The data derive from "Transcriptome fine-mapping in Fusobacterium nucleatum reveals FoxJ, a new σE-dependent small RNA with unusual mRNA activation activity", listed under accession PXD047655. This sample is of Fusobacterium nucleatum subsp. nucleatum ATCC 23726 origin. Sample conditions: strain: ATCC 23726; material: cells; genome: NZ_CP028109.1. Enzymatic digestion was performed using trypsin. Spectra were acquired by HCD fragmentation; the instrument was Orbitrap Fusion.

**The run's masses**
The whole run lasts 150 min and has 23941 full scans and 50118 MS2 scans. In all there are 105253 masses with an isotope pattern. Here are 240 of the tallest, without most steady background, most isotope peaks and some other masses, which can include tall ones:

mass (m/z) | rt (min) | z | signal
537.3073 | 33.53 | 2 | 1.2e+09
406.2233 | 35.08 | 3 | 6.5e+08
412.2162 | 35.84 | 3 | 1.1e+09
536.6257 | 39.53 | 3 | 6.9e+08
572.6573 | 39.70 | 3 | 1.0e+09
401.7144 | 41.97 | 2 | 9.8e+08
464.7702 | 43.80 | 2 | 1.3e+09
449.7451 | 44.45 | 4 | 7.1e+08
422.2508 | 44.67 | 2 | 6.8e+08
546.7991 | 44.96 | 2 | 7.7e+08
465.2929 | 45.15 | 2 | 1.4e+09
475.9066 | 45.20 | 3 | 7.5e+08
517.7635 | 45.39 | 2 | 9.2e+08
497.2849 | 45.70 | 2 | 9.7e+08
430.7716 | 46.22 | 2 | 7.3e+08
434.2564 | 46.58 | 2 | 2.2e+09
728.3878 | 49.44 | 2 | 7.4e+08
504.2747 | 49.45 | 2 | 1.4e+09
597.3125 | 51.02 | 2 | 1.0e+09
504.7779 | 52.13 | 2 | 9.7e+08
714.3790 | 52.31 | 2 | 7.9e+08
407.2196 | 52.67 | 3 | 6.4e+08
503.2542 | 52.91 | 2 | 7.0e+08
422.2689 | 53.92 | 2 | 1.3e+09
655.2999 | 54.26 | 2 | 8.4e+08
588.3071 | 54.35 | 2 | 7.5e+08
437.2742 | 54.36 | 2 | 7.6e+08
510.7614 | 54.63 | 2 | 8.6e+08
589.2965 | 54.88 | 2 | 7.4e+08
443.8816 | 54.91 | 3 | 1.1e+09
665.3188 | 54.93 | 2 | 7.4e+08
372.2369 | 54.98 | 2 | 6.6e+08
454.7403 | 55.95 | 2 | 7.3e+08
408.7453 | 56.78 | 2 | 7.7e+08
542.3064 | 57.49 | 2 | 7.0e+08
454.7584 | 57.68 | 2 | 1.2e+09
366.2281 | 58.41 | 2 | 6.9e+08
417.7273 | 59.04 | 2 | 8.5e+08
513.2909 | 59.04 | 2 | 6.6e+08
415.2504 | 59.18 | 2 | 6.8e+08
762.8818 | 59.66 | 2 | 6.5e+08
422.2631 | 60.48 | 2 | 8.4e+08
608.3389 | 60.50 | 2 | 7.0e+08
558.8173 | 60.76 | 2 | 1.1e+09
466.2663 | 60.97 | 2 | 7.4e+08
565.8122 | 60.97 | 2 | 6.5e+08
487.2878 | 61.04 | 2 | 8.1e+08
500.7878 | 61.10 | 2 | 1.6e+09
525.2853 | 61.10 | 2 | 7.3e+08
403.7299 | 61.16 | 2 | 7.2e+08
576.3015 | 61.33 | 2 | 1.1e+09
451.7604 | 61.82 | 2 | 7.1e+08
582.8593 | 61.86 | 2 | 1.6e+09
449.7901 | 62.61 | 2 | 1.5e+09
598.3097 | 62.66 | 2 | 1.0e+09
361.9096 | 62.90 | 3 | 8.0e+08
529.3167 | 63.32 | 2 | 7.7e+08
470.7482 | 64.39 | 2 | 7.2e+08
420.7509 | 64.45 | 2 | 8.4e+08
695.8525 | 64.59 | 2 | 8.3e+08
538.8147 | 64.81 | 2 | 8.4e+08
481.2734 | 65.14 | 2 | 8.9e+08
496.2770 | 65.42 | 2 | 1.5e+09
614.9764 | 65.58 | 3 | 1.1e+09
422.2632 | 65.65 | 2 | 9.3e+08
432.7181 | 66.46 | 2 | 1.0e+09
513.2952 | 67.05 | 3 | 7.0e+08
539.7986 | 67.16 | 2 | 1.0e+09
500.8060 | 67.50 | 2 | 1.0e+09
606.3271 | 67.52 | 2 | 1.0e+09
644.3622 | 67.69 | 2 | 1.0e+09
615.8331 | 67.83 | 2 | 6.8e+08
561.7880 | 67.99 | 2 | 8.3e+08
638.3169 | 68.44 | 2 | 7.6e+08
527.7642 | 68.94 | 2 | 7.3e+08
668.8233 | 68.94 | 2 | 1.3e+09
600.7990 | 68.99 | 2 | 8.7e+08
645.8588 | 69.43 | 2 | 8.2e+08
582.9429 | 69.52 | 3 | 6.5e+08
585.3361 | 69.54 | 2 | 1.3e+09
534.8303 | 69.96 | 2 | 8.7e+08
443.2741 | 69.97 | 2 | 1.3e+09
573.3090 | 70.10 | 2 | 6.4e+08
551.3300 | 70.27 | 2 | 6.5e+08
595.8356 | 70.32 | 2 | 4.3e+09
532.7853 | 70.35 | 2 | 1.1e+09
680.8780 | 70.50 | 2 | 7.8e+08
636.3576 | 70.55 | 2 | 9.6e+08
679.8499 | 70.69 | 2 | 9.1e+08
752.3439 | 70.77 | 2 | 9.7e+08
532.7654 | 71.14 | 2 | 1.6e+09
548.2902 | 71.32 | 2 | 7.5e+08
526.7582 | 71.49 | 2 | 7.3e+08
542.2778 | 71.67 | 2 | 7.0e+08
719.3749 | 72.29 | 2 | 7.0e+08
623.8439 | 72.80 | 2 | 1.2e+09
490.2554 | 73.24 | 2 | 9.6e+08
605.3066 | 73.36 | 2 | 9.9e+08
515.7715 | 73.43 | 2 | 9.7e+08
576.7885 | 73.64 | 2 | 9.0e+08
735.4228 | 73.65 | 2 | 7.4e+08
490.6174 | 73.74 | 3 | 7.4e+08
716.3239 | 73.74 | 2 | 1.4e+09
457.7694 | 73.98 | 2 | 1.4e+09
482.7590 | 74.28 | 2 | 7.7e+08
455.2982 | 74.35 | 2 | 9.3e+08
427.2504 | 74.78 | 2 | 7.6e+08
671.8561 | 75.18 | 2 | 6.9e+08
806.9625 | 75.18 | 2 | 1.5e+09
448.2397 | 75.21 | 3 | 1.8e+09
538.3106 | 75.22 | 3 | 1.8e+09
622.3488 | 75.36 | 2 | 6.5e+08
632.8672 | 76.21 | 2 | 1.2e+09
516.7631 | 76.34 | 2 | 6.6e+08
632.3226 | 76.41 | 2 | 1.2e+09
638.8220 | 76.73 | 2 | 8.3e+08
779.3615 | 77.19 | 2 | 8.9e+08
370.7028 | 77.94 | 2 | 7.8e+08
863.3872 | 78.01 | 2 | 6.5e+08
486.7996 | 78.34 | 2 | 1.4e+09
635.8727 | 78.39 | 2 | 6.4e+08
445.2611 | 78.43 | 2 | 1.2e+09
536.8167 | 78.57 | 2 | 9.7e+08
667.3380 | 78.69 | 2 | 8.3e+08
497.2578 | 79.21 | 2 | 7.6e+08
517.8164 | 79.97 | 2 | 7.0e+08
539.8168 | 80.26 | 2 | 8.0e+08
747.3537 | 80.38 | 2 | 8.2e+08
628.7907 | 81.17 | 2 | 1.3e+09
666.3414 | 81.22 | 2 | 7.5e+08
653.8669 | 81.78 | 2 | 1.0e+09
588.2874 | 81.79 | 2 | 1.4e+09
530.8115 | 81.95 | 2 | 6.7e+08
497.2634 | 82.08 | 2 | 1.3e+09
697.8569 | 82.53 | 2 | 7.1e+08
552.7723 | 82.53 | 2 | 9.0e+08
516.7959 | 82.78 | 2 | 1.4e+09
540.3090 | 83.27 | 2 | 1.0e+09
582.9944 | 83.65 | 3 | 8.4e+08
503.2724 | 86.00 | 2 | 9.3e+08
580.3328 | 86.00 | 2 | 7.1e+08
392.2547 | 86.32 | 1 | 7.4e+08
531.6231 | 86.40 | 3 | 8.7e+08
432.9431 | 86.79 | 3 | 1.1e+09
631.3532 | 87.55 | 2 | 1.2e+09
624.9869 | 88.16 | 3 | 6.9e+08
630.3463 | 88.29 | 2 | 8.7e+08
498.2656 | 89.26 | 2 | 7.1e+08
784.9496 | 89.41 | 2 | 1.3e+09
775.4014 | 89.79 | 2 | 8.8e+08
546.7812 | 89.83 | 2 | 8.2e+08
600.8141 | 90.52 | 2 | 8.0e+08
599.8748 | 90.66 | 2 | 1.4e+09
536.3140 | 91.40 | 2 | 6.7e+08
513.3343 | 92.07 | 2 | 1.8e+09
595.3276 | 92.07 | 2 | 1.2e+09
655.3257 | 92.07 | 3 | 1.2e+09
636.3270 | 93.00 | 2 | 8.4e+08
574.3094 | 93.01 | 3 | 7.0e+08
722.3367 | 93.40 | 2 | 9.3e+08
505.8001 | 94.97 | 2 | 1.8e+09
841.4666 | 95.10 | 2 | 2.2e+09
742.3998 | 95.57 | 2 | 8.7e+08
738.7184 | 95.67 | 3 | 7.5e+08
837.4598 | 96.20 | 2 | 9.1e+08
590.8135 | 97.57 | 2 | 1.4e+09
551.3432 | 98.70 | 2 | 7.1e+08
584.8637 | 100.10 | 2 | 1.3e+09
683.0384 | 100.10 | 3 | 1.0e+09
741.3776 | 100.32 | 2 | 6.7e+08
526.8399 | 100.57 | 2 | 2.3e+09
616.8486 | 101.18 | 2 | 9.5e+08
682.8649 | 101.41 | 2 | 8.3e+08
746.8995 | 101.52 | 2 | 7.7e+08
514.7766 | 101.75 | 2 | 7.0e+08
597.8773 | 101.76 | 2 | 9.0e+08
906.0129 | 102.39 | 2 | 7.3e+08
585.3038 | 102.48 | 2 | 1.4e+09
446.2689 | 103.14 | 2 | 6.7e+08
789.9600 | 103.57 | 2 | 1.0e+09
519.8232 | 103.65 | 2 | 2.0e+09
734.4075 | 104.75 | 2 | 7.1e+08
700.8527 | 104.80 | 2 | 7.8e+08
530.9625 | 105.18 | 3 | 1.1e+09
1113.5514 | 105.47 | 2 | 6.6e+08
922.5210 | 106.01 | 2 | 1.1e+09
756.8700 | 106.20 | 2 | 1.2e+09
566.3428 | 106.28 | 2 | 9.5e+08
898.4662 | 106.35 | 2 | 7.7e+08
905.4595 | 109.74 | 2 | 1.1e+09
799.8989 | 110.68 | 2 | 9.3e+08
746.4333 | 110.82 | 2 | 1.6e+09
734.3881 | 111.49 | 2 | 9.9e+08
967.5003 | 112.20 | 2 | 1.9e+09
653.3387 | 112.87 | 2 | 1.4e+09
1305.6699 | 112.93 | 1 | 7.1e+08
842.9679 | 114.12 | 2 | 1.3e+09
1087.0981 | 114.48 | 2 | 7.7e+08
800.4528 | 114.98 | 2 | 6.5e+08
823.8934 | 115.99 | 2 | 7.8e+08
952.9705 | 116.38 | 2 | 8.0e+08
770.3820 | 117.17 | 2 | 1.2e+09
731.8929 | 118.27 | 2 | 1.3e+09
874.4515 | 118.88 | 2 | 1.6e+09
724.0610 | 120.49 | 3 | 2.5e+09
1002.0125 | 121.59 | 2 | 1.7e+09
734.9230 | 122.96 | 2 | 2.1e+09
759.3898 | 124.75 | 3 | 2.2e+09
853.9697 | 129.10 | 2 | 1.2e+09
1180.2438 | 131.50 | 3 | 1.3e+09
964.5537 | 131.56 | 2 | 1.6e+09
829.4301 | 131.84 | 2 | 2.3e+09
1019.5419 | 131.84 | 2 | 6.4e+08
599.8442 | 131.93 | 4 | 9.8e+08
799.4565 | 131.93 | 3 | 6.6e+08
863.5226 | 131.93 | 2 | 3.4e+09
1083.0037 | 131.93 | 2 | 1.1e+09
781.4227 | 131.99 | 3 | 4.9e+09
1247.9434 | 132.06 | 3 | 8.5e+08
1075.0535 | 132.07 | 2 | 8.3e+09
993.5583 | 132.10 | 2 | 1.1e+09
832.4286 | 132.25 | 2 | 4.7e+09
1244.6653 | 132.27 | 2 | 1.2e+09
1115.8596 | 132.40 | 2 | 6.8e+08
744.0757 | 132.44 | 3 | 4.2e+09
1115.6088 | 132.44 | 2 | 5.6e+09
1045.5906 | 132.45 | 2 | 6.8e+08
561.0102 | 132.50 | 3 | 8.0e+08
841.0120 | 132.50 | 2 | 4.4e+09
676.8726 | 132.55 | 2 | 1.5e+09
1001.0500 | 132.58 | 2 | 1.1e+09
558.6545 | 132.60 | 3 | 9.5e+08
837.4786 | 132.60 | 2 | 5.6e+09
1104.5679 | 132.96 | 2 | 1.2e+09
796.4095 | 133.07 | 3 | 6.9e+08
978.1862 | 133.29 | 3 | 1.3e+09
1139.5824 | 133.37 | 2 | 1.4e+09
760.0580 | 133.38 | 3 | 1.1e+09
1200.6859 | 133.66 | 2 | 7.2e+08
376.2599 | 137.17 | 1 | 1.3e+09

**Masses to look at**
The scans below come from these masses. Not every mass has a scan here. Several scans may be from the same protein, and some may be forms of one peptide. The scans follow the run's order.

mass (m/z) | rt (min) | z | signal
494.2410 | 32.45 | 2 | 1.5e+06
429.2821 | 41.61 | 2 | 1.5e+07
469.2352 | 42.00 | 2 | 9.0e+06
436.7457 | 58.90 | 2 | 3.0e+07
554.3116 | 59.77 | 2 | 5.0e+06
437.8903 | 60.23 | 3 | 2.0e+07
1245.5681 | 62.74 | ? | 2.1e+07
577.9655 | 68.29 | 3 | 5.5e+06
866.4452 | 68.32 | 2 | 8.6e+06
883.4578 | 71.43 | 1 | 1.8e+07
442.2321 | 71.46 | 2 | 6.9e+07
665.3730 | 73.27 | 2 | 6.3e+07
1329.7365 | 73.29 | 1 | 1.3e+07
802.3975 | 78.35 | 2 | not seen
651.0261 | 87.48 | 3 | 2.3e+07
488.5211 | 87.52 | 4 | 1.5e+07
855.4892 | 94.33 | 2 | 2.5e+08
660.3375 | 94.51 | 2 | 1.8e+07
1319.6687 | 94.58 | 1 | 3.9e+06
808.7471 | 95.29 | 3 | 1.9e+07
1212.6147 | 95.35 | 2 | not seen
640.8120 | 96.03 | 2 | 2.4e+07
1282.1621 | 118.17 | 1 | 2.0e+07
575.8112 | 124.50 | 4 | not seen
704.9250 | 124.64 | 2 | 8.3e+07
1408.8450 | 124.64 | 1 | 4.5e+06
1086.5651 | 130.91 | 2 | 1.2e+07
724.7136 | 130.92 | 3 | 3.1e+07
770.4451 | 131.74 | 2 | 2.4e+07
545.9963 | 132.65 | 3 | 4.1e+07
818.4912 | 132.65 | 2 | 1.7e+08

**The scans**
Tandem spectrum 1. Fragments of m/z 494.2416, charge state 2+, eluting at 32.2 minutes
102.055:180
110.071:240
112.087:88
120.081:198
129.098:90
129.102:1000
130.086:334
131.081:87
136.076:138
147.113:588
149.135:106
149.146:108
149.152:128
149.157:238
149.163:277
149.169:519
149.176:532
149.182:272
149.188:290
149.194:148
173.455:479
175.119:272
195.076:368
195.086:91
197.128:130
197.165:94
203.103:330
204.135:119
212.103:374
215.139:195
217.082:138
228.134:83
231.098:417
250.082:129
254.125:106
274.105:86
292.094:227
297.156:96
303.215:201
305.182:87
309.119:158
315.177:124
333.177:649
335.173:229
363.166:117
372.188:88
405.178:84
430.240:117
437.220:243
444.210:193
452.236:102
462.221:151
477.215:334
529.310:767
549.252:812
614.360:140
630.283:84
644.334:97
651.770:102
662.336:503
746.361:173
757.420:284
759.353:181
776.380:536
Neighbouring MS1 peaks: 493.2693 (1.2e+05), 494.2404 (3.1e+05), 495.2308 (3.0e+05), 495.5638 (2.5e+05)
Sequence: NPNLSEGEK (0.99)
Source protein: Arginine--tRNA ligase (argS, Q8RG14)
Matched peaks: 102.055 [imm(E)], 129.102 [y1-H2O+], 130.086 [y1-NH3+], 147.113 [y1+], 195.076 [b2-NH3+], 212.103 [b2+], 274.105 [SEG internal], 309.119 [b3-NH3+], 333.177 [y3+], 437.220 [y8++], 444.210 [y4-H2O+], 462.221 [y4+], 549.252 [y5+], 662.336 [y6+], 759.353 [y7-NH3+], 776.380 [y7+]

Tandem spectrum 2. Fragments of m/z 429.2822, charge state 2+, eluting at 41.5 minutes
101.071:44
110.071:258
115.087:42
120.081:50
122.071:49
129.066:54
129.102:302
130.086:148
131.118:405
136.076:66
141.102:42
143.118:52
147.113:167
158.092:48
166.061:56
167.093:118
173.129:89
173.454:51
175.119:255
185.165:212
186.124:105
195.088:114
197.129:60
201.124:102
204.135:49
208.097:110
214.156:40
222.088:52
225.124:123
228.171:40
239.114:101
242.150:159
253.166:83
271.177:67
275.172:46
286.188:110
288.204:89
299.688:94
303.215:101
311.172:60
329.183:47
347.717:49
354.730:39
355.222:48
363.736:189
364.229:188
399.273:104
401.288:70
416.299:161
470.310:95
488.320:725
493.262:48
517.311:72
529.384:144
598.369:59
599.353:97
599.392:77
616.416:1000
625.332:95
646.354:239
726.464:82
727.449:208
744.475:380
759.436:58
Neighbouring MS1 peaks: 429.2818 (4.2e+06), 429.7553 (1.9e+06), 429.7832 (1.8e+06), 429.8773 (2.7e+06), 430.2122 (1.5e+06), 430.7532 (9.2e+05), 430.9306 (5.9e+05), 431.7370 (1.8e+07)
Sequence: IQSILRK (0.95); alternatively LQSIIRK (0.05)
Source protein: Arginine--tRNA ligase (argS, Q8RG14)
Matched peaks for the first candidate: 101.071 [imm(Q)], 129.102 [y1-H2O+], 130.086 [y1-NH3+], 147.113 [y1+], 173.129 [SI-CO internal], 201.124 [SI internal], 214.156 [a2+], 225.124 [b2-NH3+], 242.150 [b2+], 286.188 [y2-NH3+], 303.215 [y2+], 311.172 [b3-H2O+], 329.183 [b3+], 347.717 [b6-NH3++], 363.736 [y6-H2O++], 364.229 [y6-NH3++], 399.273 [y3-NH3+], 416.299 [y3+], 470.310 [SILR internal], 529.384 [y4+], 599.392 [y5-NH3+], 616.416 [y5+], 726.464 [y6-H2O+], 727.449 [y6-NH3+], 744.475 [y6+]

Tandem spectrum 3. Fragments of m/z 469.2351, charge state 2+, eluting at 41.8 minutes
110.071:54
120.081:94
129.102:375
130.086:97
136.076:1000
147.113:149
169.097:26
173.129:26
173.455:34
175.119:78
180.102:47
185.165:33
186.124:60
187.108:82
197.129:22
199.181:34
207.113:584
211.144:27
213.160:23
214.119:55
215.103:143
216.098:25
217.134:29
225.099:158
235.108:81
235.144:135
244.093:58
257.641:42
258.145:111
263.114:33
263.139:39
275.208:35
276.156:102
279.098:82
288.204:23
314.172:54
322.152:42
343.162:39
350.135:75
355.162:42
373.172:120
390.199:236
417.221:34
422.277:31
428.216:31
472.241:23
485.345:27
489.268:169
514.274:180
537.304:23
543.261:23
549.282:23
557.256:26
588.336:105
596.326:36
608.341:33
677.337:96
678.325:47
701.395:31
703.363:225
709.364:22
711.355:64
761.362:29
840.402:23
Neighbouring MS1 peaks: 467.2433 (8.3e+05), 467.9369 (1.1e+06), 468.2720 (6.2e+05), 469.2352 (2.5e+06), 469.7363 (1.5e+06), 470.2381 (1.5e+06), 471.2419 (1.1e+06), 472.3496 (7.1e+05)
Sequence: AYDVVNEK (0.99)
Source protein: Arginine--tRNA ligase (argS, Q8RG14)
Matched peaks: 129.102 [y1-H2O+], 130.086 [y1-NH3+], 136.076 [imm(Y)], 147.113 [y1+], 186.124 [VN-CO internal], 187.108 [DV-CO internal], 207.113 [a2+], 214.119 [VN internal], 215.103 [DV internal], 216.098 [NE-CO internal], 235.108 [b2+], 244.093 [NE internal], 258.145 [y2-H2O+], 276.156 [y2+], 279.098 [YD internal], 314.172 [DVV internal], 343.162 [VNE internal], 350.135 [b3+], 373.172 [y3-NH3+], 390.199 [y3+], 428.216 [DVVN internal], 472.241 [y4-NH3+], 489.268 [y4+], 588.336 [y5+], 703.363 [y6+]

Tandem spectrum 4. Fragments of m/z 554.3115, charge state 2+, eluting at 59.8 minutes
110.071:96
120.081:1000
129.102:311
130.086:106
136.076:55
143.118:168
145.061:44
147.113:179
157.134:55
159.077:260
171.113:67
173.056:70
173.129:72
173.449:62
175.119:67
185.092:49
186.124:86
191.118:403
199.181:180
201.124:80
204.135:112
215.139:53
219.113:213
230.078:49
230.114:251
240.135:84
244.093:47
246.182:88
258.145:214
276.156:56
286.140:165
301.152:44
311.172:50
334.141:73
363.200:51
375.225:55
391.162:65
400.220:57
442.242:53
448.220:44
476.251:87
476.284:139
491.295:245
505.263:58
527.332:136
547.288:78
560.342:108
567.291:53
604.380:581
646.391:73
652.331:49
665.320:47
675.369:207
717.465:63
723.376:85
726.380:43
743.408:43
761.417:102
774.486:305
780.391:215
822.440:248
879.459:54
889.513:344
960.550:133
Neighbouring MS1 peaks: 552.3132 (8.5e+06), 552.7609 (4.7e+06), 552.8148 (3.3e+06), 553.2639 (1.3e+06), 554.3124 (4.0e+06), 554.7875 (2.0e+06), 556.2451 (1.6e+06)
Sequence: FADGILSTRK (0.99)
Source protein: Arginine--tRNA ligase (argS, Q8RG14)
Matched peaks: 120.081 [imm(F)], 129.102 [y1-H2O+], 130.086 [y1-NH3+], 143.118 [GI-CO internal], 145.061 [DG-CO internal], 147.113 [y1+], 171.113 [GI internal], 173.056 [DG internal], 173.129 [LS-CO internal], 191.118 [a2+], 201.124 [LS internal], 219.113 [b2+], 244.093 [ADG internal], 286.140 [DGI internal], 334.141 [b3+], 391.162 [b4+], 491.295 [y4+], 604.380 [y5+], 717.465 [y6+], 774.486 [y7+], 889.513 [y8+], 960.550 [y9+]
Probably co-isolated: TGAVGAFSGDVK, 2+, precursor 554.79. Ions: 159.077 [b2+], 230.114 [b3+], 246.182 [y2+], 505.263 [y5+], 652.331 [y6+], 780.391 [y8+], 879.459 [y9+]

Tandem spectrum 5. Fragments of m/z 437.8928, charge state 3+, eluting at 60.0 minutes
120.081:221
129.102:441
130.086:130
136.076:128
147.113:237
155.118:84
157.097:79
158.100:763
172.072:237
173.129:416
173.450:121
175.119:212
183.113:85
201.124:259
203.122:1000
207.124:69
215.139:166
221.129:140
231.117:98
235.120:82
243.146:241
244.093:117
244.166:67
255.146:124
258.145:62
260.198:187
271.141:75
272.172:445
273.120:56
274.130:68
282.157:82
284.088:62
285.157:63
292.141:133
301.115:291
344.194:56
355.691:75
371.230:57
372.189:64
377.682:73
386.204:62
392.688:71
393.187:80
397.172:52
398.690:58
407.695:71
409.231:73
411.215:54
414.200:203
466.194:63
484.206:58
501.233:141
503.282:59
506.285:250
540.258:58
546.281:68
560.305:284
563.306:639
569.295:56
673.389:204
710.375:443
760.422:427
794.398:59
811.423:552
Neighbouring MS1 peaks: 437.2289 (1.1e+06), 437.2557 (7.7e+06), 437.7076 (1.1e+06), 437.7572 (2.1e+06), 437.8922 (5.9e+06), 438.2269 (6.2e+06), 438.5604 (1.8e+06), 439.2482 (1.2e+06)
Sequence: LEELLDEAHSR (0.40)
Source protein: Arginine--tRNA ligase (argS, Q8RG14), if the peptide is right
Matched peaks: 175.119 [y1+], 215.139 [a2+], 414.200 [y7++]
Probably co-isolated: ISLGNEIK, 2+, precursor 437.26. Ions: 147.113 [y1+], 201.124 [b2+], 260.198 [y2+], 371.230 [b4+], 503.282 [y4+], 560.305 [y5+], 673.389 [y6+], 760.422 [y7+]

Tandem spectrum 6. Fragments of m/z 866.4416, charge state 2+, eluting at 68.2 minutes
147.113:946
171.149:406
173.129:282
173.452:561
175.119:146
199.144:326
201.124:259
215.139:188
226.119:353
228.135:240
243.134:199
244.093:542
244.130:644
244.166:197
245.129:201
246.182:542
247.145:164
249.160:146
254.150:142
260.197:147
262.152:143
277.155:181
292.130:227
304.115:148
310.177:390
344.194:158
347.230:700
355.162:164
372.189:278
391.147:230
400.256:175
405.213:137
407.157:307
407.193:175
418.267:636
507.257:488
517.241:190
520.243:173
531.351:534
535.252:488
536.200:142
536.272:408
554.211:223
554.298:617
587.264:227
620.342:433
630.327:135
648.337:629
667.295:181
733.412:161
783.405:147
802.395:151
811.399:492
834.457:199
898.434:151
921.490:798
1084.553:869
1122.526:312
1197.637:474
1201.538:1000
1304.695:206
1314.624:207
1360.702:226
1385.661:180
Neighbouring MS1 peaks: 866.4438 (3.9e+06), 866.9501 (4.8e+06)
Sequence: KDGAYLYSTSDIATVK (0.99)
Source protein: Arginine--tRNA ligase (argS, Q8RG14)
Matched peaks: 147.113 [y1+], 173.129 [TV-CO internal], 201.124 [TV internal], 226.119 [b2-H2O+], 244.093 [DGA internal], 244.130 [b2+], 246.182 [y2+], 249.160 [YL-CO internal], 277.155 [YL internal], 292.130 [GAY internal], 304.115 [TSD internal], 344.194 [a4+], 347.230 [y3+], 355.162 [b4-NH3+], 372.189 [b4+], 391.147 [STSD internal], 400.256 [y4-H2O+], 405.213 [GAYL internal], 407.157 [DGAY internal], 418.267 [y4+], 507.257 [a5+], 517.241 [b5-H2O+], 531.351 [y5+], 535.252 [b5+], 620.342 [a6+], 630.327 [b6-H2O+], 648.337 [b6+], 733.412 [y7+], 783.405 [a7+], 802.395 [y15++], 811.399 [b7+], 834.457 [y8+], 898.434 [b8+], 921.490 [y9+], 1084.553 [y10+], 1197.637 [y11+], 1201.538 [b11+], 1314.624 [b12+], 1360.702 [y12+], 1385.661 [b13+]

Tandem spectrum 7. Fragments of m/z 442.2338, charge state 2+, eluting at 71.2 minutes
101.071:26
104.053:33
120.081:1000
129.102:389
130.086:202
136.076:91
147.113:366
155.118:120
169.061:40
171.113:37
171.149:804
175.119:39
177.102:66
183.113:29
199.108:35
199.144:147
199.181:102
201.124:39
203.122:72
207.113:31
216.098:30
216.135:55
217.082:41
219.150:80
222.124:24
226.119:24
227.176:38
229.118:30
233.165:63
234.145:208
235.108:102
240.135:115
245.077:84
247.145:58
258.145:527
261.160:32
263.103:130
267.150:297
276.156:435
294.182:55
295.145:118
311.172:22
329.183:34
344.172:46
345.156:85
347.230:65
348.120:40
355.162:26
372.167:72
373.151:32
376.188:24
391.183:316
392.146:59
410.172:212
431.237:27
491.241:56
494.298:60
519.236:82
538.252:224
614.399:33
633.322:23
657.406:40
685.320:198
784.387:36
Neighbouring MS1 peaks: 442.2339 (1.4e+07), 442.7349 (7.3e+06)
Sequence: VVFFDEK (0.99)
Source protein: Arginine--tRNA ligase (argS, Q8RG14)
Matched peaks: 120.081 [imm(F)], 129.102 [y1-H2O+], 130.086 [y1-NH3+], 147.113 [y1+], 171.149 [a2+], 199.144 [b2+], 217.082 [DE-CO internal], 219.150 [VF-CO internal], 235.108 [FD-CO internal], 245.077 [DE internal], 247.145 [VF internal], 258.145 [y2-H2O+], 263.103 [FD internal], 267.150 [FF-CO internal], 276.156 [y2+], 295.145 [FF internal], 391.183 [y3+], 392.146 [FDE internal], 410.172 [FFD internal], 538.252 [y4+], 685.320 [y5+], 784.387 [y6+]

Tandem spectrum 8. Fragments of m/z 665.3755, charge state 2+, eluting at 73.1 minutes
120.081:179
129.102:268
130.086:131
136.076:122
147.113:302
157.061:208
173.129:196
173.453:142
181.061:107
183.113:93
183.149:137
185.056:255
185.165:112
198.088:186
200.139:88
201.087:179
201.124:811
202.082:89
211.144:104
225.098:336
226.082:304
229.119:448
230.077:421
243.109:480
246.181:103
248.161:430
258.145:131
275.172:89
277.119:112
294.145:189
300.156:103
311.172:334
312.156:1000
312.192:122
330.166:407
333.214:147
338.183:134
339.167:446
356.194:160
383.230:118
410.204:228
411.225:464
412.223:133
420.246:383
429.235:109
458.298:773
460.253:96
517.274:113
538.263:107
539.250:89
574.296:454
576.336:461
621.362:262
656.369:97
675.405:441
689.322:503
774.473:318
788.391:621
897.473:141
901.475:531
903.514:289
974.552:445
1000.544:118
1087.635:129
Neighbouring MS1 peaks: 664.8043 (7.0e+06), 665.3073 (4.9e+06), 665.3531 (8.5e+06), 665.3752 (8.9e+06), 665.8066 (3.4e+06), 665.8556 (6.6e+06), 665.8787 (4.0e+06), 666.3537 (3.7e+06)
Sequence: QNIAEVVGVSSVK (0.99)
Source protein: Arginine--tRNA ligase (argS, Q8RG14)
Matched peaks: 129.102 [y1-H2O+], 130.086 [y1-NH3+], 147.113 [y1+], 225.098 [b2-H2O+], 226.082 [b2-NH3+], 243.109 [b2+], 246.181 [y2+], 300.156 [AEV internal], 333.214 [y3+], 338.183 [b3-H2O+], 339.167 [b3-NH3+], 356.194 [b3+], 410.204 [b4-NH3+], 420.246 [y4+], 538.263 [b5-H2O+], 539.250 [b5-NH3+], 576.336 [y6+], 656.369 [precursor-H2O++], 675.405 [y7+], 774.473 [y8+], 903.514 [y9+], 974.552 [y10+], 1087.635 [y11+]

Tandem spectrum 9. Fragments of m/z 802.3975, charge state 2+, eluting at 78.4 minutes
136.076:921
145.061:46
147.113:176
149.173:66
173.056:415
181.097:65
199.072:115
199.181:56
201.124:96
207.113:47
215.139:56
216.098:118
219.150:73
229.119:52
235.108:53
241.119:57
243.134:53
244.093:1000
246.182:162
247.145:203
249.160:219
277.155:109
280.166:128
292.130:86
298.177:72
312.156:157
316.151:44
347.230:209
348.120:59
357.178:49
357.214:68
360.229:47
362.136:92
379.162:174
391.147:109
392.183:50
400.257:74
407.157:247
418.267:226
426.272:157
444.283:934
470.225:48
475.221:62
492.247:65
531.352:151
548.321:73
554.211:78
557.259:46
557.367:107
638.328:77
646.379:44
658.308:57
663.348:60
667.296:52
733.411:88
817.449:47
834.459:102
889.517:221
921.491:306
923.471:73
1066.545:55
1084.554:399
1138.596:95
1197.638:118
Against scan 6, the neutral mass is about 128.09 Da lighter. Recurring here: scan 6's y3+, y4+, y5+, y7+, y8+, y9+, y10+ and y11+. Shifted by that mass: that scan's b4+ to 244.093 (b3+ here), b5+ to 407.157 (b4+ here).
Sequence: DGAYLYSTSDIATVK (0.99)
Source protein: Arginine--tRNA ligase (argS, Q8RG14)
Matched peaks: 136.076 [imm(Y)], 145.061 [a2+], 147.113 [y1+], 173.056 [b2+], 201.124 [TV internal], 207.113 [AY-CO internal], 216.098 [a3+], 229.119 [DI internal], 235.108 [AY internal], 244.093 [b3+], 246.182 [y2+], 249.160 [YL-CO internal], 277.155 [YL internal], 292.130 [GAY internal], 316.151 [SDI internal], 347.230 [y3+], 379.162 [a4+], 391.147 [STSD internal], 400.257 [y4-H2O+], 407.157 [b4+], 418.267 [y4+], 531.352 [y5+], 646.379 [y6+], 733.411 [y7+], 834.459 [y8+], 921.491 [y9+], 1066.545 [y10-H2O+], 1084.554 [y10+], 1197.638 [y11+]

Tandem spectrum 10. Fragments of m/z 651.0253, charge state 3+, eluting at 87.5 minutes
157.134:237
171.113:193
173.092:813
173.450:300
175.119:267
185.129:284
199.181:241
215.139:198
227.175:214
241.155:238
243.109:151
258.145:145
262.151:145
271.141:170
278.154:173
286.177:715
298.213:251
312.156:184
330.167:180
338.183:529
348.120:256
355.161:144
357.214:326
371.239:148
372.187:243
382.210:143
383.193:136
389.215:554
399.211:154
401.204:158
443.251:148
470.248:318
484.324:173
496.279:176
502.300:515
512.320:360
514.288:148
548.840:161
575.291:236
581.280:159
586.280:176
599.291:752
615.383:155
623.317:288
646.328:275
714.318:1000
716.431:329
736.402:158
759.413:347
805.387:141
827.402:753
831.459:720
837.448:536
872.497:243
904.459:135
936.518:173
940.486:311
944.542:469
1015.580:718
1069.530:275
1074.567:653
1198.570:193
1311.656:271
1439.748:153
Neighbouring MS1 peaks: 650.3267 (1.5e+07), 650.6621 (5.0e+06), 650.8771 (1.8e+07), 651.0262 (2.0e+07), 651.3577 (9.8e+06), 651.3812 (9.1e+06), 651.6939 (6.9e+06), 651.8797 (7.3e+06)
Sequence: KGNVIKLEELLDEAHSR (0.99)
Source protein: Arginine--tRNA ligase (argS, Q8RG14)
Matched peaks: 175.119 [y1+], 262.151 [y2+], 271.141 [GNV internal], 382.210 [b4-NH3+], 399.211 [y3+], 470.248 [y4+], 484.324 [a5+], 512.320 [b5+], 581.280 [y5-H2O+], 599.291 [y5+], 714.318 [y6+], 827.402 [y7+], 940.486 [y8+], 1069.530 [y9+], 1198.570 [y10+], 1311.656 [y11+], 1439.748 [y12+]
Probably co-isolated: TAIAIDTIINQK, 2+, precursor 650.88. Ions: 173.092 [b2+], 286.177 [b3+], 357.214 [b4+], 389.215 [y3+], 502.300 [y4+], 615.383 [y5+], 716.431 [y6+], 831.459 [y7+], 944.542 [y8+], 1015.580 [y9+]

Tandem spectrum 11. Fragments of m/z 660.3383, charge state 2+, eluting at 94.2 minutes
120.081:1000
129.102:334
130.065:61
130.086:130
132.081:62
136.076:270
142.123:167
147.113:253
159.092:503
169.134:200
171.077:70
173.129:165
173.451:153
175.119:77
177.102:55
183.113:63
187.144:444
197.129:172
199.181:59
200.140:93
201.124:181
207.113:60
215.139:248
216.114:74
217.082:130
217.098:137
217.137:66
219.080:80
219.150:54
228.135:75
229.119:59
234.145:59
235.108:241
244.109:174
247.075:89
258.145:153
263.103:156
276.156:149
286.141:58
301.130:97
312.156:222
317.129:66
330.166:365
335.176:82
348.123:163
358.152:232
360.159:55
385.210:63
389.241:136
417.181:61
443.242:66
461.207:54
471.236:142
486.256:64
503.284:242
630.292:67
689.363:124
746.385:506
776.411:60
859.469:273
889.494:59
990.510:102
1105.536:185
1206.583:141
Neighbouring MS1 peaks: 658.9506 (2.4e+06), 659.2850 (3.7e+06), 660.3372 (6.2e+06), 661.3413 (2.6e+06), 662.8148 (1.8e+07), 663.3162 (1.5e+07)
Sequence: ITDMLGWNIEK (0.99)
Source protein: Arginine--tRNA ligase (argS, Q8RG14)
Matched peaks: 129.102 [y1-H2O+], 130.086 [y1-NH3+], 147.113 [y1+], 159.092 [imm(W)], 187.144 [a2+], 197.129 [b2-H2O+], 200.140 [NI-CO internal], 215.139 [b2+], 216.114 [GW-CO internal], 217.082 [TD internal], 219.080 [DM-CO internal], 228.135 [NI internal], 244.109 [GW internal], 247.075 [DM internal], 258.145 [y2-H2O+], 276.156 [y2+], 301.130 [WN internal], 312.156 [b3-H2O+], 330.166 [b3+], 348.123 [TDM internal], 358.152 [GWN internal], 360.159 [DML internal], 389.241 [y3+], 417.181 [DMLG internal], 461.207 [b4+], 471.236 [LGWN internal], 486.256 [y4-NH3+], 503.284 [y4+], 689.363 [y5+], 746.385 [y6+], 859.469 [y7+], 990.510 [y8+], 1105.536 [y9+], 1206.583 [y10+]

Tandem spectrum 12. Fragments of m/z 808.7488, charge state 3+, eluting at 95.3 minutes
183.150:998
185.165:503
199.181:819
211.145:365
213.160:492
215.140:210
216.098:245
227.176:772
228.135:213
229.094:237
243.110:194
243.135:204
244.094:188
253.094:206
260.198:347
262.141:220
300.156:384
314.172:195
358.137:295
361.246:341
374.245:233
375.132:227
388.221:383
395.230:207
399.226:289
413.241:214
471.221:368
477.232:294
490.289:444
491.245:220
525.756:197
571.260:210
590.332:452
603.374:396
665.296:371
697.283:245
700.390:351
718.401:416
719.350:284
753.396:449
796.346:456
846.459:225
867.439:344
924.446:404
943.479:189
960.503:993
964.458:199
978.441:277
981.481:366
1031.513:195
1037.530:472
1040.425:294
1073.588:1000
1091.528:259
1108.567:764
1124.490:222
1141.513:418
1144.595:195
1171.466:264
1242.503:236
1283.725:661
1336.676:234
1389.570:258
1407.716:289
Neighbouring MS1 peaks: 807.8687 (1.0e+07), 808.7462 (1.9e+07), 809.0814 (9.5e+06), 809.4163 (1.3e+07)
Sequence: KLNSFYNNC(cam)PILNQDIETLK (0.99)
Source protein: Arginine--tRNA ligase (argS, Q8RG14)
Matched peaks: 260.198 [y2+], 358.137 [NQD internal], 361.246 [y3+], 471.221 [LNQD internal], 490.289 [y4+], 491.245 [b8++], 571.260 [b9++], 590.332 [b5+], 603.374 [y5+], 700.390 [y6-H2O+], 718.401 [y6+], 753.396 [b6+], 846.459 [y7+], 867.439 [b7+], 943.479 [y8-NH3+], 960.503 [y8+], 964.458 [b8-NH3+], 981.481 [b8+], 1073.588 [y9+], 1124.490 [b9-NH3+], 1141.513 [b9+], 1283.725 [y11+]

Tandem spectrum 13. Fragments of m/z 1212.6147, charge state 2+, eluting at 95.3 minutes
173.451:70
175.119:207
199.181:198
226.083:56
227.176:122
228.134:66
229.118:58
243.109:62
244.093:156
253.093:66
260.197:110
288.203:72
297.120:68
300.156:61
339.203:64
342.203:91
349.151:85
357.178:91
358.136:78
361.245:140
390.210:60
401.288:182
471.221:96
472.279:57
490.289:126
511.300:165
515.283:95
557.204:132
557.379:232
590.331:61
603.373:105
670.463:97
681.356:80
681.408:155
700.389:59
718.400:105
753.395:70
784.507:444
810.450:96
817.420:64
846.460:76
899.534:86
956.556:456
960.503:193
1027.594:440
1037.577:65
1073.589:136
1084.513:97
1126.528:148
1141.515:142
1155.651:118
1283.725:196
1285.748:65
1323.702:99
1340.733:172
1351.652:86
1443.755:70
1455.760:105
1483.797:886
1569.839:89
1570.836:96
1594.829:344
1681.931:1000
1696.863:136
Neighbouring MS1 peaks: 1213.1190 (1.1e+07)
Same neutral mass as scan 12, in a different charge state and at about the same time. Recurring here: scan 12's y3+, y4+, y5+, y6+, y7+, y8+, y9+ and y11+.
Sequence: KLNSFYNNC(cam)PILNQDIETLK (0.99)
Source protein: Arginine--tRNA ligase (argS, Q8RG14)
Matched peaks: 260.197 [y2+], 339.203 [b3-NH3+], 361.245 [y3+], 472.279 [y4-H2O+], 490.289 [y4+], 590.331 [b5+], 603.373 [y5+], 700.389 [y6-H2O+], 718.400 [y6+], 753.395 [b6+], 846.460 [y7+], 960.503 [y8+], 1073.589 [y9+], 1141.515 [b9+], 1283.725 [y11+], 1351.652 [b11+], 1443.755 [y12+]

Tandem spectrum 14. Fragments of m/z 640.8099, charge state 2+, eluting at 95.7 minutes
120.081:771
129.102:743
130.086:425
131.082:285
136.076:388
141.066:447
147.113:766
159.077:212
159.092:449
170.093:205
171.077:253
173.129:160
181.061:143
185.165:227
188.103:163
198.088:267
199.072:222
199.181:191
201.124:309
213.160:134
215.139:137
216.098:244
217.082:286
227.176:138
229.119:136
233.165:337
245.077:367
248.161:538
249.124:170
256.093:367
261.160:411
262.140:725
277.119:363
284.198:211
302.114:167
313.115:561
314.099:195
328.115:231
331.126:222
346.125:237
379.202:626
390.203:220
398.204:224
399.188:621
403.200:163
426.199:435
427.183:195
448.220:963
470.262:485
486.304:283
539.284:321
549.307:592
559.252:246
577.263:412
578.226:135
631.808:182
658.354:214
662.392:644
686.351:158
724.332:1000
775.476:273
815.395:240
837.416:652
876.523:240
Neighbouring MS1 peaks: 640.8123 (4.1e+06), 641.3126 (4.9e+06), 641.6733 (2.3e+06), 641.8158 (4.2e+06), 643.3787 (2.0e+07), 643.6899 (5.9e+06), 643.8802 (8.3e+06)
Sequence: QSDIIFEWDK (0.99)
Source protein: Arginine--tRNA ligase (argS, Q8RG14)
Matched peaks: 120.081 [imm(F)], 129.102 [y1-H2O+], 130.086 [y1-NH3+], 147.113 [y1+], 159.092 [imm(W)], 188.103 [a2+], 198.088 [b2-H2O+], 199.072 [b2-NH3+], 199.181 [II-CO internal], 201.124 [DI-CO internal], 216.098 [b2+], 227.176 [II internal], 229.119 [DI internal], 233.165 [IF-CO internal], 249.124 [FE-CO internal], 261.160 [IF internal], 262.140 [y2+], 277.119 [FE internal], 302.114 [WD internal], 313.115 [b3-H2O+], 314.099 [b3-NH3+], 331.126 [b3+], 390.203 [IFE internal], 426.199 [b4-H2O+], 427.183 [b4-NH3+], 448.220 [y3+], 539.284 [b5-H2O+], 559.252 [y4-H2O+], 577.263 [y4+], 578.226 [FEWD internal], 631.808 [precursor-H2O++], 686.351 [b6-H2O+], 724.332 [y5+], 815.395 [b7-H2O+], 837.416 [y6+]
Probably co-isolated: GTDETILGIMTK, 2+, precursor 639.83. Ions: 159.077 [b2+], 248.161 [y2+], 379.202 [y3+], 549.307 [y5+], 662.392 [y6+], 775.476 [y7+], 876.523 [y8+]

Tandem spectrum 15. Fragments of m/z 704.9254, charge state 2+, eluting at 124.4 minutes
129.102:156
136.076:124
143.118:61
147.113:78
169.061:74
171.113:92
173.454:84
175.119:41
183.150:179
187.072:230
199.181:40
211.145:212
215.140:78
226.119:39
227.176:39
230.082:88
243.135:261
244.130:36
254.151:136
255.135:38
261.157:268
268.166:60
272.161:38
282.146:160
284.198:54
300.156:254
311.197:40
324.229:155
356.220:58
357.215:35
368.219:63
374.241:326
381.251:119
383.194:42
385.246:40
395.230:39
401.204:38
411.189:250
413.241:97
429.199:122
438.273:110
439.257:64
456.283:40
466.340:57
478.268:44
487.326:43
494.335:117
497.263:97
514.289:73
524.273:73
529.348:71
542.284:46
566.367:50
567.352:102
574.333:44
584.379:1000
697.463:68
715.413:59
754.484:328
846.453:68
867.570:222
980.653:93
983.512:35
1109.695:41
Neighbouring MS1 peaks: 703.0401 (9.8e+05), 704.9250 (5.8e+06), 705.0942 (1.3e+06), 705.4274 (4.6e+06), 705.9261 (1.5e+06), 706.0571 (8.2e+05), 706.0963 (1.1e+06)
Sequence: EGLELLGIPILNK (0.99)
Source protein: Arginine--tRNA ligase (argS, Q8RG14)
Matched peaks: 129.102 [y1-H2O+], 143.118 [GL-CO internal], 147.113 [y1+], 169.061 [b2-H2O+], 171.113 [GL internal], 183.150 [IP-CO internal], 187.072 [b2+], 199.181 [LL-CO internal], 211.145 [IP internal], 215.140 [LE-CO internal], 227.176 [LL internal], 243.135 [LE internal], 244.130 [y2-NH3+], 261.157 [y2+], 268.166 [GIP internal], 272.161 [a3+], 282.146 [b3-H2O+], 284.198 [LLG internal], 300.156 [b3+], 324.229 [IPI internal], 356.220 [LEL internal], 357.215 [y3-NH3+], 374.241 [y3+], 381.251 [LGIP internal], 401.204 [a4+], 411.189 [b4-H2O+], 413.241 [GLEL internal], 429.199 [b4+], 438.273 [PILN internal], 487.326 [y4+], 514.289 [a5+], 524.273 [b5-H2O+], 542.284 [b5+], 567.352 [y5-NH3+], 584.379 [y5+], 697.463 [y6+], 754.484 [y7+], 867.570 [y8+], 980.653 [y9+], 1109.695 [y10+]
Probably co-isolated: YM(ox)GYKPSPLSGFDLFNHMADIVAAR, 4+, precursor 704.84. Ions: 175.119 [y1+], 529.348 [y5+], 715.413 [y7+], 846.453 [y8+], 983.512 [y9+]

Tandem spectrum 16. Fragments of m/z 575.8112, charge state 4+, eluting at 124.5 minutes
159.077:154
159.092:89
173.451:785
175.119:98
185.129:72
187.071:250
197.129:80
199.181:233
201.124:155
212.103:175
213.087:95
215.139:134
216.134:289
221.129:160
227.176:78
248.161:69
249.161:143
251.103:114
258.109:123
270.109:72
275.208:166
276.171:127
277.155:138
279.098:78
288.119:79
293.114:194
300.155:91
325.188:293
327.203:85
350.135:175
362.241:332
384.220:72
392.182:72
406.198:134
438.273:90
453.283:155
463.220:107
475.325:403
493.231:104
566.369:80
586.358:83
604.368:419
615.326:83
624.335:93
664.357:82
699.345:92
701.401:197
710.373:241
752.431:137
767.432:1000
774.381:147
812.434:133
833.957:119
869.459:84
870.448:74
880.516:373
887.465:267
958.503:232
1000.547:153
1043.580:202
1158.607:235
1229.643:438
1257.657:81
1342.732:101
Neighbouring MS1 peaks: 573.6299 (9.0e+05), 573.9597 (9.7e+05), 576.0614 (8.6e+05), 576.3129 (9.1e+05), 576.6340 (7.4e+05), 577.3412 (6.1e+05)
Sequence: AGETFKPNLIADYLYELSKK (0.99)
Source protein: Arginine--tRNA ligase (argS, Q8RG14)
Matched peaks: 258.109 [b3+], 270.109 [GET-H2O internal], 275.208 [y2+], 288.119 [GET internal], 300.155 [IAD internal], 325.188 [PNL internal], 350.135 [ADY internal], 362.241 [y3+], 384.220 [y6++], 392.182 [DYL internal], 406.198 [LYE internal], 438.273 [PNLI internal], 453.283 [KPNL internal], 463.220 [IADY internal], 475.325 [y4+], 493.231 [YELS internal], 586.358 [y5-H2O+], 604.368 [y5+], 615.326 [y10++], 624.335 [PNLIAD internal], 767.432 [y6+], 833.957 [y14++], 880.516 [y7+], 958.503 [b9+], 1043.580 [y8+], 1158.607 [y9+], 1229.643 [y10+], 1257.657 [b12+], 1342.732 [y11+]

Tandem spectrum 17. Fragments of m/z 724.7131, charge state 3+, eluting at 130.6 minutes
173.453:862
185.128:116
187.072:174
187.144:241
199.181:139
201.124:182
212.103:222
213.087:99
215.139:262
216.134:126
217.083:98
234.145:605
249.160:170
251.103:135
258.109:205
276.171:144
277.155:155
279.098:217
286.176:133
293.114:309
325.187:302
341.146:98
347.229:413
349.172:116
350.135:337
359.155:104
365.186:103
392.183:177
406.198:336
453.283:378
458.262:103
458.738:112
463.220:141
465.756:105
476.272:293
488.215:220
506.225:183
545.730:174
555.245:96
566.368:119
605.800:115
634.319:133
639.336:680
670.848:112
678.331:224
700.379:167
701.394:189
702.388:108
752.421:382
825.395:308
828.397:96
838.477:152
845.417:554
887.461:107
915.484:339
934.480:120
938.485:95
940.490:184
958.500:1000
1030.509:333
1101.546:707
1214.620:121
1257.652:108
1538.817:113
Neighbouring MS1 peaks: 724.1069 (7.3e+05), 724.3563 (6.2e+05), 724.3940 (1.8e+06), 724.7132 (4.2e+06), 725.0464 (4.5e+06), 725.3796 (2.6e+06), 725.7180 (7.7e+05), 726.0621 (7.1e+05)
Relative to scan 16, the neutral mass is about 128.10 Da lighter. The peaks in common include scan 16's b3+, b9+ and b12+. Moved by the same mass: that scan's y3+ to 234.145 (y2+ here), y4+ to 347.229 (y3+ here), y5+ to 476.272 (y4+ here), y6+ to 639.336 (y5+ here), y7+ to 752.421 (y6+ here).
Sequence: AGETFKPNLIADYLYELSK (0.99)
Source protein: Arginine--tRNA ligase (argS, Q8RG14)
Matched peaks: 185.128 [IA internal], 187.072 [GE internal], 201.124 [LS internal], 212.103 [PN internal], 216.134 [y2-H2O+], 234.145 [y2+], 249.160 [YL-CO internal], 251.103 [DY-CO internal], 258.109 [b3+], 276.171 [FK internal], 277.155 [YL internal], 279.098 [DY internal], 293.114 [YE internal], 325.187 [PNL internal], 341.146 [b4-H2O+], 347.229 [y3+], 350.135 [ADY internal], 359.155 [b4+], 392.183 [DYL internal], 406.198 [LYE internal], 453.283 [KPNL internal], 458.262 [y4-H2O+], 463.220 [IADY internal], 476.272 [y4+], 488.215 [b5-H2O+], 506.225 [b5+], 555.245 [DYLY internal], 634.319 [b6+], 639.336 [y5+], 752.421 [y6+], 828.397 [b8-NH3+], 845.417 [b8+], 915.484 [y7+], 940.490 [b9-H2O+], 958.500 [b9+], 1030.509 [y8+], 1101.546 [y9+], 1257.652 [b12+], 1538.817 [y13+]

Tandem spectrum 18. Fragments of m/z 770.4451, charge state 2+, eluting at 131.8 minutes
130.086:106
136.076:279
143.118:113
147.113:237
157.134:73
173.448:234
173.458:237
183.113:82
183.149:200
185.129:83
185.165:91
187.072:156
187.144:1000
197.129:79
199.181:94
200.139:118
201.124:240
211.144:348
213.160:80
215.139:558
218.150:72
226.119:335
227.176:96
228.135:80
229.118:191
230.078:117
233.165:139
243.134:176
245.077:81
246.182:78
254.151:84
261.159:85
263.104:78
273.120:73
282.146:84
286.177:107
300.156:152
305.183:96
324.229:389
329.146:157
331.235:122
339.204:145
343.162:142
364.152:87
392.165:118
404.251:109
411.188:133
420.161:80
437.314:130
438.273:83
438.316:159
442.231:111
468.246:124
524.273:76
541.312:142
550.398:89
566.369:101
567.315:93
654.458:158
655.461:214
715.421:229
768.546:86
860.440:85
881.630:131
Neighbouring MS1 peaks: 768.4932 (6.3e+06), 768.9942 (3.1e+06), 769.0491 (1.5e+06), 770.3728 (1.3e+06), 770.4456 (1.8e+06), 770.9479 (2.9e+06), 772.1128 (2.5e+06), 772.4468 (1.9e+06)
Against scan 15, this peptide measures about 131.04 Da heavier. Shared peaks include scan 15's b2+ and b3+. Shifted by that mass: scan 15's y5+ to 715.421 (y6+ here).
Sequence: EGLELLGIPILNKM (0.60)
Source protein: Arginine--tRNA ligase (argS, Q8RG14), if the peptide is right
Matched peaks: 187.072 [b2+], 282.146 [b3-H2O+], 300.156 [b3+], 411.188 [b4-H2O+], 524.273 [b5-H2O+], 715.421 [y6+]

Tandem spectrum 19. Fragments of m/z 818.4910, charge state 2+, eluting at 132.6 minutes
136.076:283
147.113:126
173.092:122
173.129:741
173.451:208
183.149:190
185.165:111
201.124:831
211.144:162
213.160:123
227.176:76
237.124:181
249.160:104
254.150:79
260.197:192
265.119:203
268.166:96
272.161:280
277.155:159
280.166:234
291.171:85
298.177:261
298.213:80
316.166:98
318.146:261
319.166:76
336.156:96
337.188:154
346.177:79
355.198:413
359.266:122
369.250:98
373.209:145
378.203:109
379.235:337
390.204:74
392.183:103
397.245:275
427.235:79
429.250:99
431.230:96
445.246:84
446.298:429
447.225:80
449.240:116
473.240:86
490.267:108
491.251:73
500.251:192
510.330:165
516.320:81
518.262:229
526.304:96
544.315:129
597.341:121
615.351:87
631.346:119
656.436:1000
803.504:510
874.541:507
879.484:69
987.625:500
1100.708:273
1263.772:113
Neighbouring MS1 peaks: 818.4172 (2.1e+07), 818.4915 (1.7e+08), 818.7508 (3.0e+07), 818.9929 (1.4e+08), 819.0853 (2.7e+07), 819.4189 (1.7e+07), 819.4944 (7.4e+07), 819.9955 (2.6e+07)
Sequence: SLATYLLAFPISVLK (0.99)
Source protein: Arginine--tRNA ligase (argS, Q8RG14)
Matched peaks: 136.076 [imm(Y)], 147.113 [y1+], 173.092 [AT internal], 173.129 [a2+], 183.149 [PI-CO internal], 185.165 [VL-CO internal], 201.124 [b2+], 211.144 [PI internal], 213.160 [VL internal], 227.176 [LL internal], 237.124 [TY-CO internal], 249.160 [YL-CO internal], 254.150 [b3-H2O+], 260.197 [y2+], 265.119 [TY internal], 272.161 [b3+], 277.155 [YL internal], 280.166 [PIS-H2O internal], 298.177 [PIS internal], 298.213 [LLA internal], 316.166 [AFP internal], 318.146 [ATY-H2O internal], 336.156 [ATY internal], 355.198 [b4-H2O+], 359.266 [y3+], 373.209 [b4+], 378.203 [TYL internal], 397.245 [PISV internal], 429.250 [LAFP internal], 445.246 [FPIS internal], 446.298 [y4+], 449.240 [LATY internal], 510.330 [PISVL internal], 518.262 [b5-H2O+], 631.346 [b6-H2O+], 656.436 [y6+], 803.504 [y7+], 874.541 [y8+], 987.625 [y9+], 1100.708 [y10+], 1263.772 [y11+]

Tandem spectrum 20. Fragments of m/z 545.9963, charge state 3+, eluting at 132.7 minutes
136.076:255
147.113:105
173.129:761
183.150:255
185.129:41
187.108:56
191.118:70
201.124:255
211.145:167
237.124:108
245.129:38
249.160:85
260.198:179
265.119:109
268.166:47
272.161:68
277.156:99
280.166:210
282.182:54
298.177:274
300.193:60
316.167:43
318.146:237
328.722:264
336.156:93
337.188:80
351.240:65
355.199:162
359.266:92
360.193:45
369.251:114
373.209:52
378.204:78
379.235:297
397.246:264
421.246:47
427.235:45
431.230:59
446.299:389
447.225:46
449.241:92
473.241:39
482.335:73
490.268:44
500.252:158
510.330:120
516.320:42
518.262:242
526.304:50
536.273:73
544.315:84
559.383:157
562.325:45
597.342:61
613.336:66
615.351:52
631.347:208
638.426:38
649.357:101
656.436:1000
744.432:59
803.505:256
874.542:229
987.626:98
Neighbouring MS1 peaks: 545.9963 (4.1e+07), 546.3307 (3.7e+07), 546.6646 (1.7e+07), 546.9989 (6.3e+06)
The same neutral mass as scan 19, in a different charge state and at about the same time. The peaks in common include that scan's y1+, y2+, y3+, y4+, y6+, y7+, y8+ and y9+.
Sequence: SLATYLLAFPISVLK (0.99)
Source protein: Arginine--tRNA ligase (argS, Q8RG14)
Matched peaks: 136.076 [imm(Y)], 147.113 [y1+], 173.129 [a2+], 183.150 [PI-CO internal], 185.129 [LA internal], 187.108 [SV internal], 201.124 [b2+], 211.145 [PI internal], 237.124 [TY-CO internal], 245.129 [FP internal], 249.160 [YL-CO internal], 260.198 [y2+], 265.119 [TY internal], 272.161 [b3+], 277.156 [YL internal], 280.166 [PIS-H2O internal], 282.182 [ISV-H2O internal], 298.177 [PIS internal], 300.193 [ISV internal], 316.167 [AFP internal], 318.146 [ATY-H2O internal], 328.722 [y6++], 336.156 [ATY internal], 355.199 [b4-H2O+], 359.266 [y3+], 360.193 [TYL-H2O internal], 373.209 [b4+], 378.204 [TYL internal], 397.246 [PISV internal], 446.299 [y4+], 449.241 [LATY internal], 510.330 [PISVL internal], 518.262 [b5-H2O+], 536.273 [b5+], 559.383 [y5+], 631.347 [b6-H2O+], 638.426 [y6-H2O+], 649.357 [b6+], 656.436 [y6+], 744.432 [b7-H2O+], 803.505 [y7+], 874.542 [y8+], 987.626 [y9+]

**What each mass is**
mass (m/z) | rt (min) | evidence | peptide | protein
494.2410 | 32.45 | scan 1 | NPNLSEGEK | argS
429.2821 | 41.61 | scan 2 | IQSILRK | argS
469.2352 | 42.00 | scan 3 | AYDVVNEK | argS
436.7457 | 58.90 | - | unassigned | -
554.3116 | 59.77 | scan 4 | FADGILSTRK | argS
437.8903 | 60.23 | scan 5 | LEELLDEAHSR (only a guess) | argS, if the peptide is right
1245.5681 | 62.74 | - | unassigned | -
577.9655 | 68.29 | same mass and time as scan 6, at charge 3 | KDGAYLYSTSDIATVK | argS
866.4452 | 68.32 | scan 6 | KDGAYLYSTSDIATVK | argS
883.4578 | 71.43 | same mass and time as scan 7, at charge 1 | VVFFDEK | argS
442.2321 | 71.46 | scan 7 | VVFFDEK | argS
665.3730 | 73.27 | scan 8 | QNIAEVVGVSSVK | argS
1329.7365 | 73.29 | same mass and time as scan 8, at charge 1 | QNIAEVVGVSSVK | argS
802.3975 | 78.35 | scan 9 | DGAYLYSTSDIATVK | argS
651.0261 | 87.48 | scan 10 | KGNVIKLEELLDEAHSR | argS
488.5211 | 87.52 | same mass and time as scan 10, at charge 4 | KGNVIKLEELLDEAHSR | argS
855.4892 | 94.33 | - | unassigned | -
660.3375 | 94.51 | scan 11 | ITDMLGWNIEK | argS
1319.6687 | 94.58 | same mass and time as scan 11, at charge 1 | ITDMLGWNIEK | argS
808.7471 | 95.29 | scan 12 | KLNSFYNNC(cam)PILNQDIETLK | argS
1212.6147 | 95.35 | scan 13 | KLNSFYNNC(cam)PILNQDIETLK | argS
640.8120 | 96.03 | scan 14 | QSDIIFEWDK | argS
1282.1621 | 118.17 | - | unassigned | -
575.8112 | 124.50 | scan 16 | AGETFKPNLIADYLYELSKK | argS
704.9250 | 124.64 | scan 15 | EGLELLGIPILNK | argS
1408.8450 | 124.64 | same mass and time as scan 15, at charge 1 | EGLELLGIPILNK | argS
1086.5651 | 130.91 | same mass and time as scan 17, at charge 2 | AGETFKPNLIADYLYELSK | argS
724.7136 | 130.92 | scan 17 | AGETFKPNLIADYLYELSK | argS
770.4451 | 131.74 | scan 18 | EGLELLGIPILNKM (uncertain) | argS, if the peptide is right
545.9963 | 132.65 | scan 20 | SLATYLLAFPISVLK | argS
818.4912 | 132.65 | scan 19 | SLATYLLAFPISVLK | argS

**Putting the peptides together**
- Scans 1, 2, 3, 4, 6, 7, 8, 9, 10, 11, 12, 13, 14, 15, 16, 17, 19 and 20: 16 peptides of Arginine--tRNA ligase (argS, Q8RG14). These scans cover residues 286-292, 303-318, 347-357, 367-422, 431-440, 459-465, 488-541 and 556-568 of its 569 residues. Scans 5 and 18 may belong here too.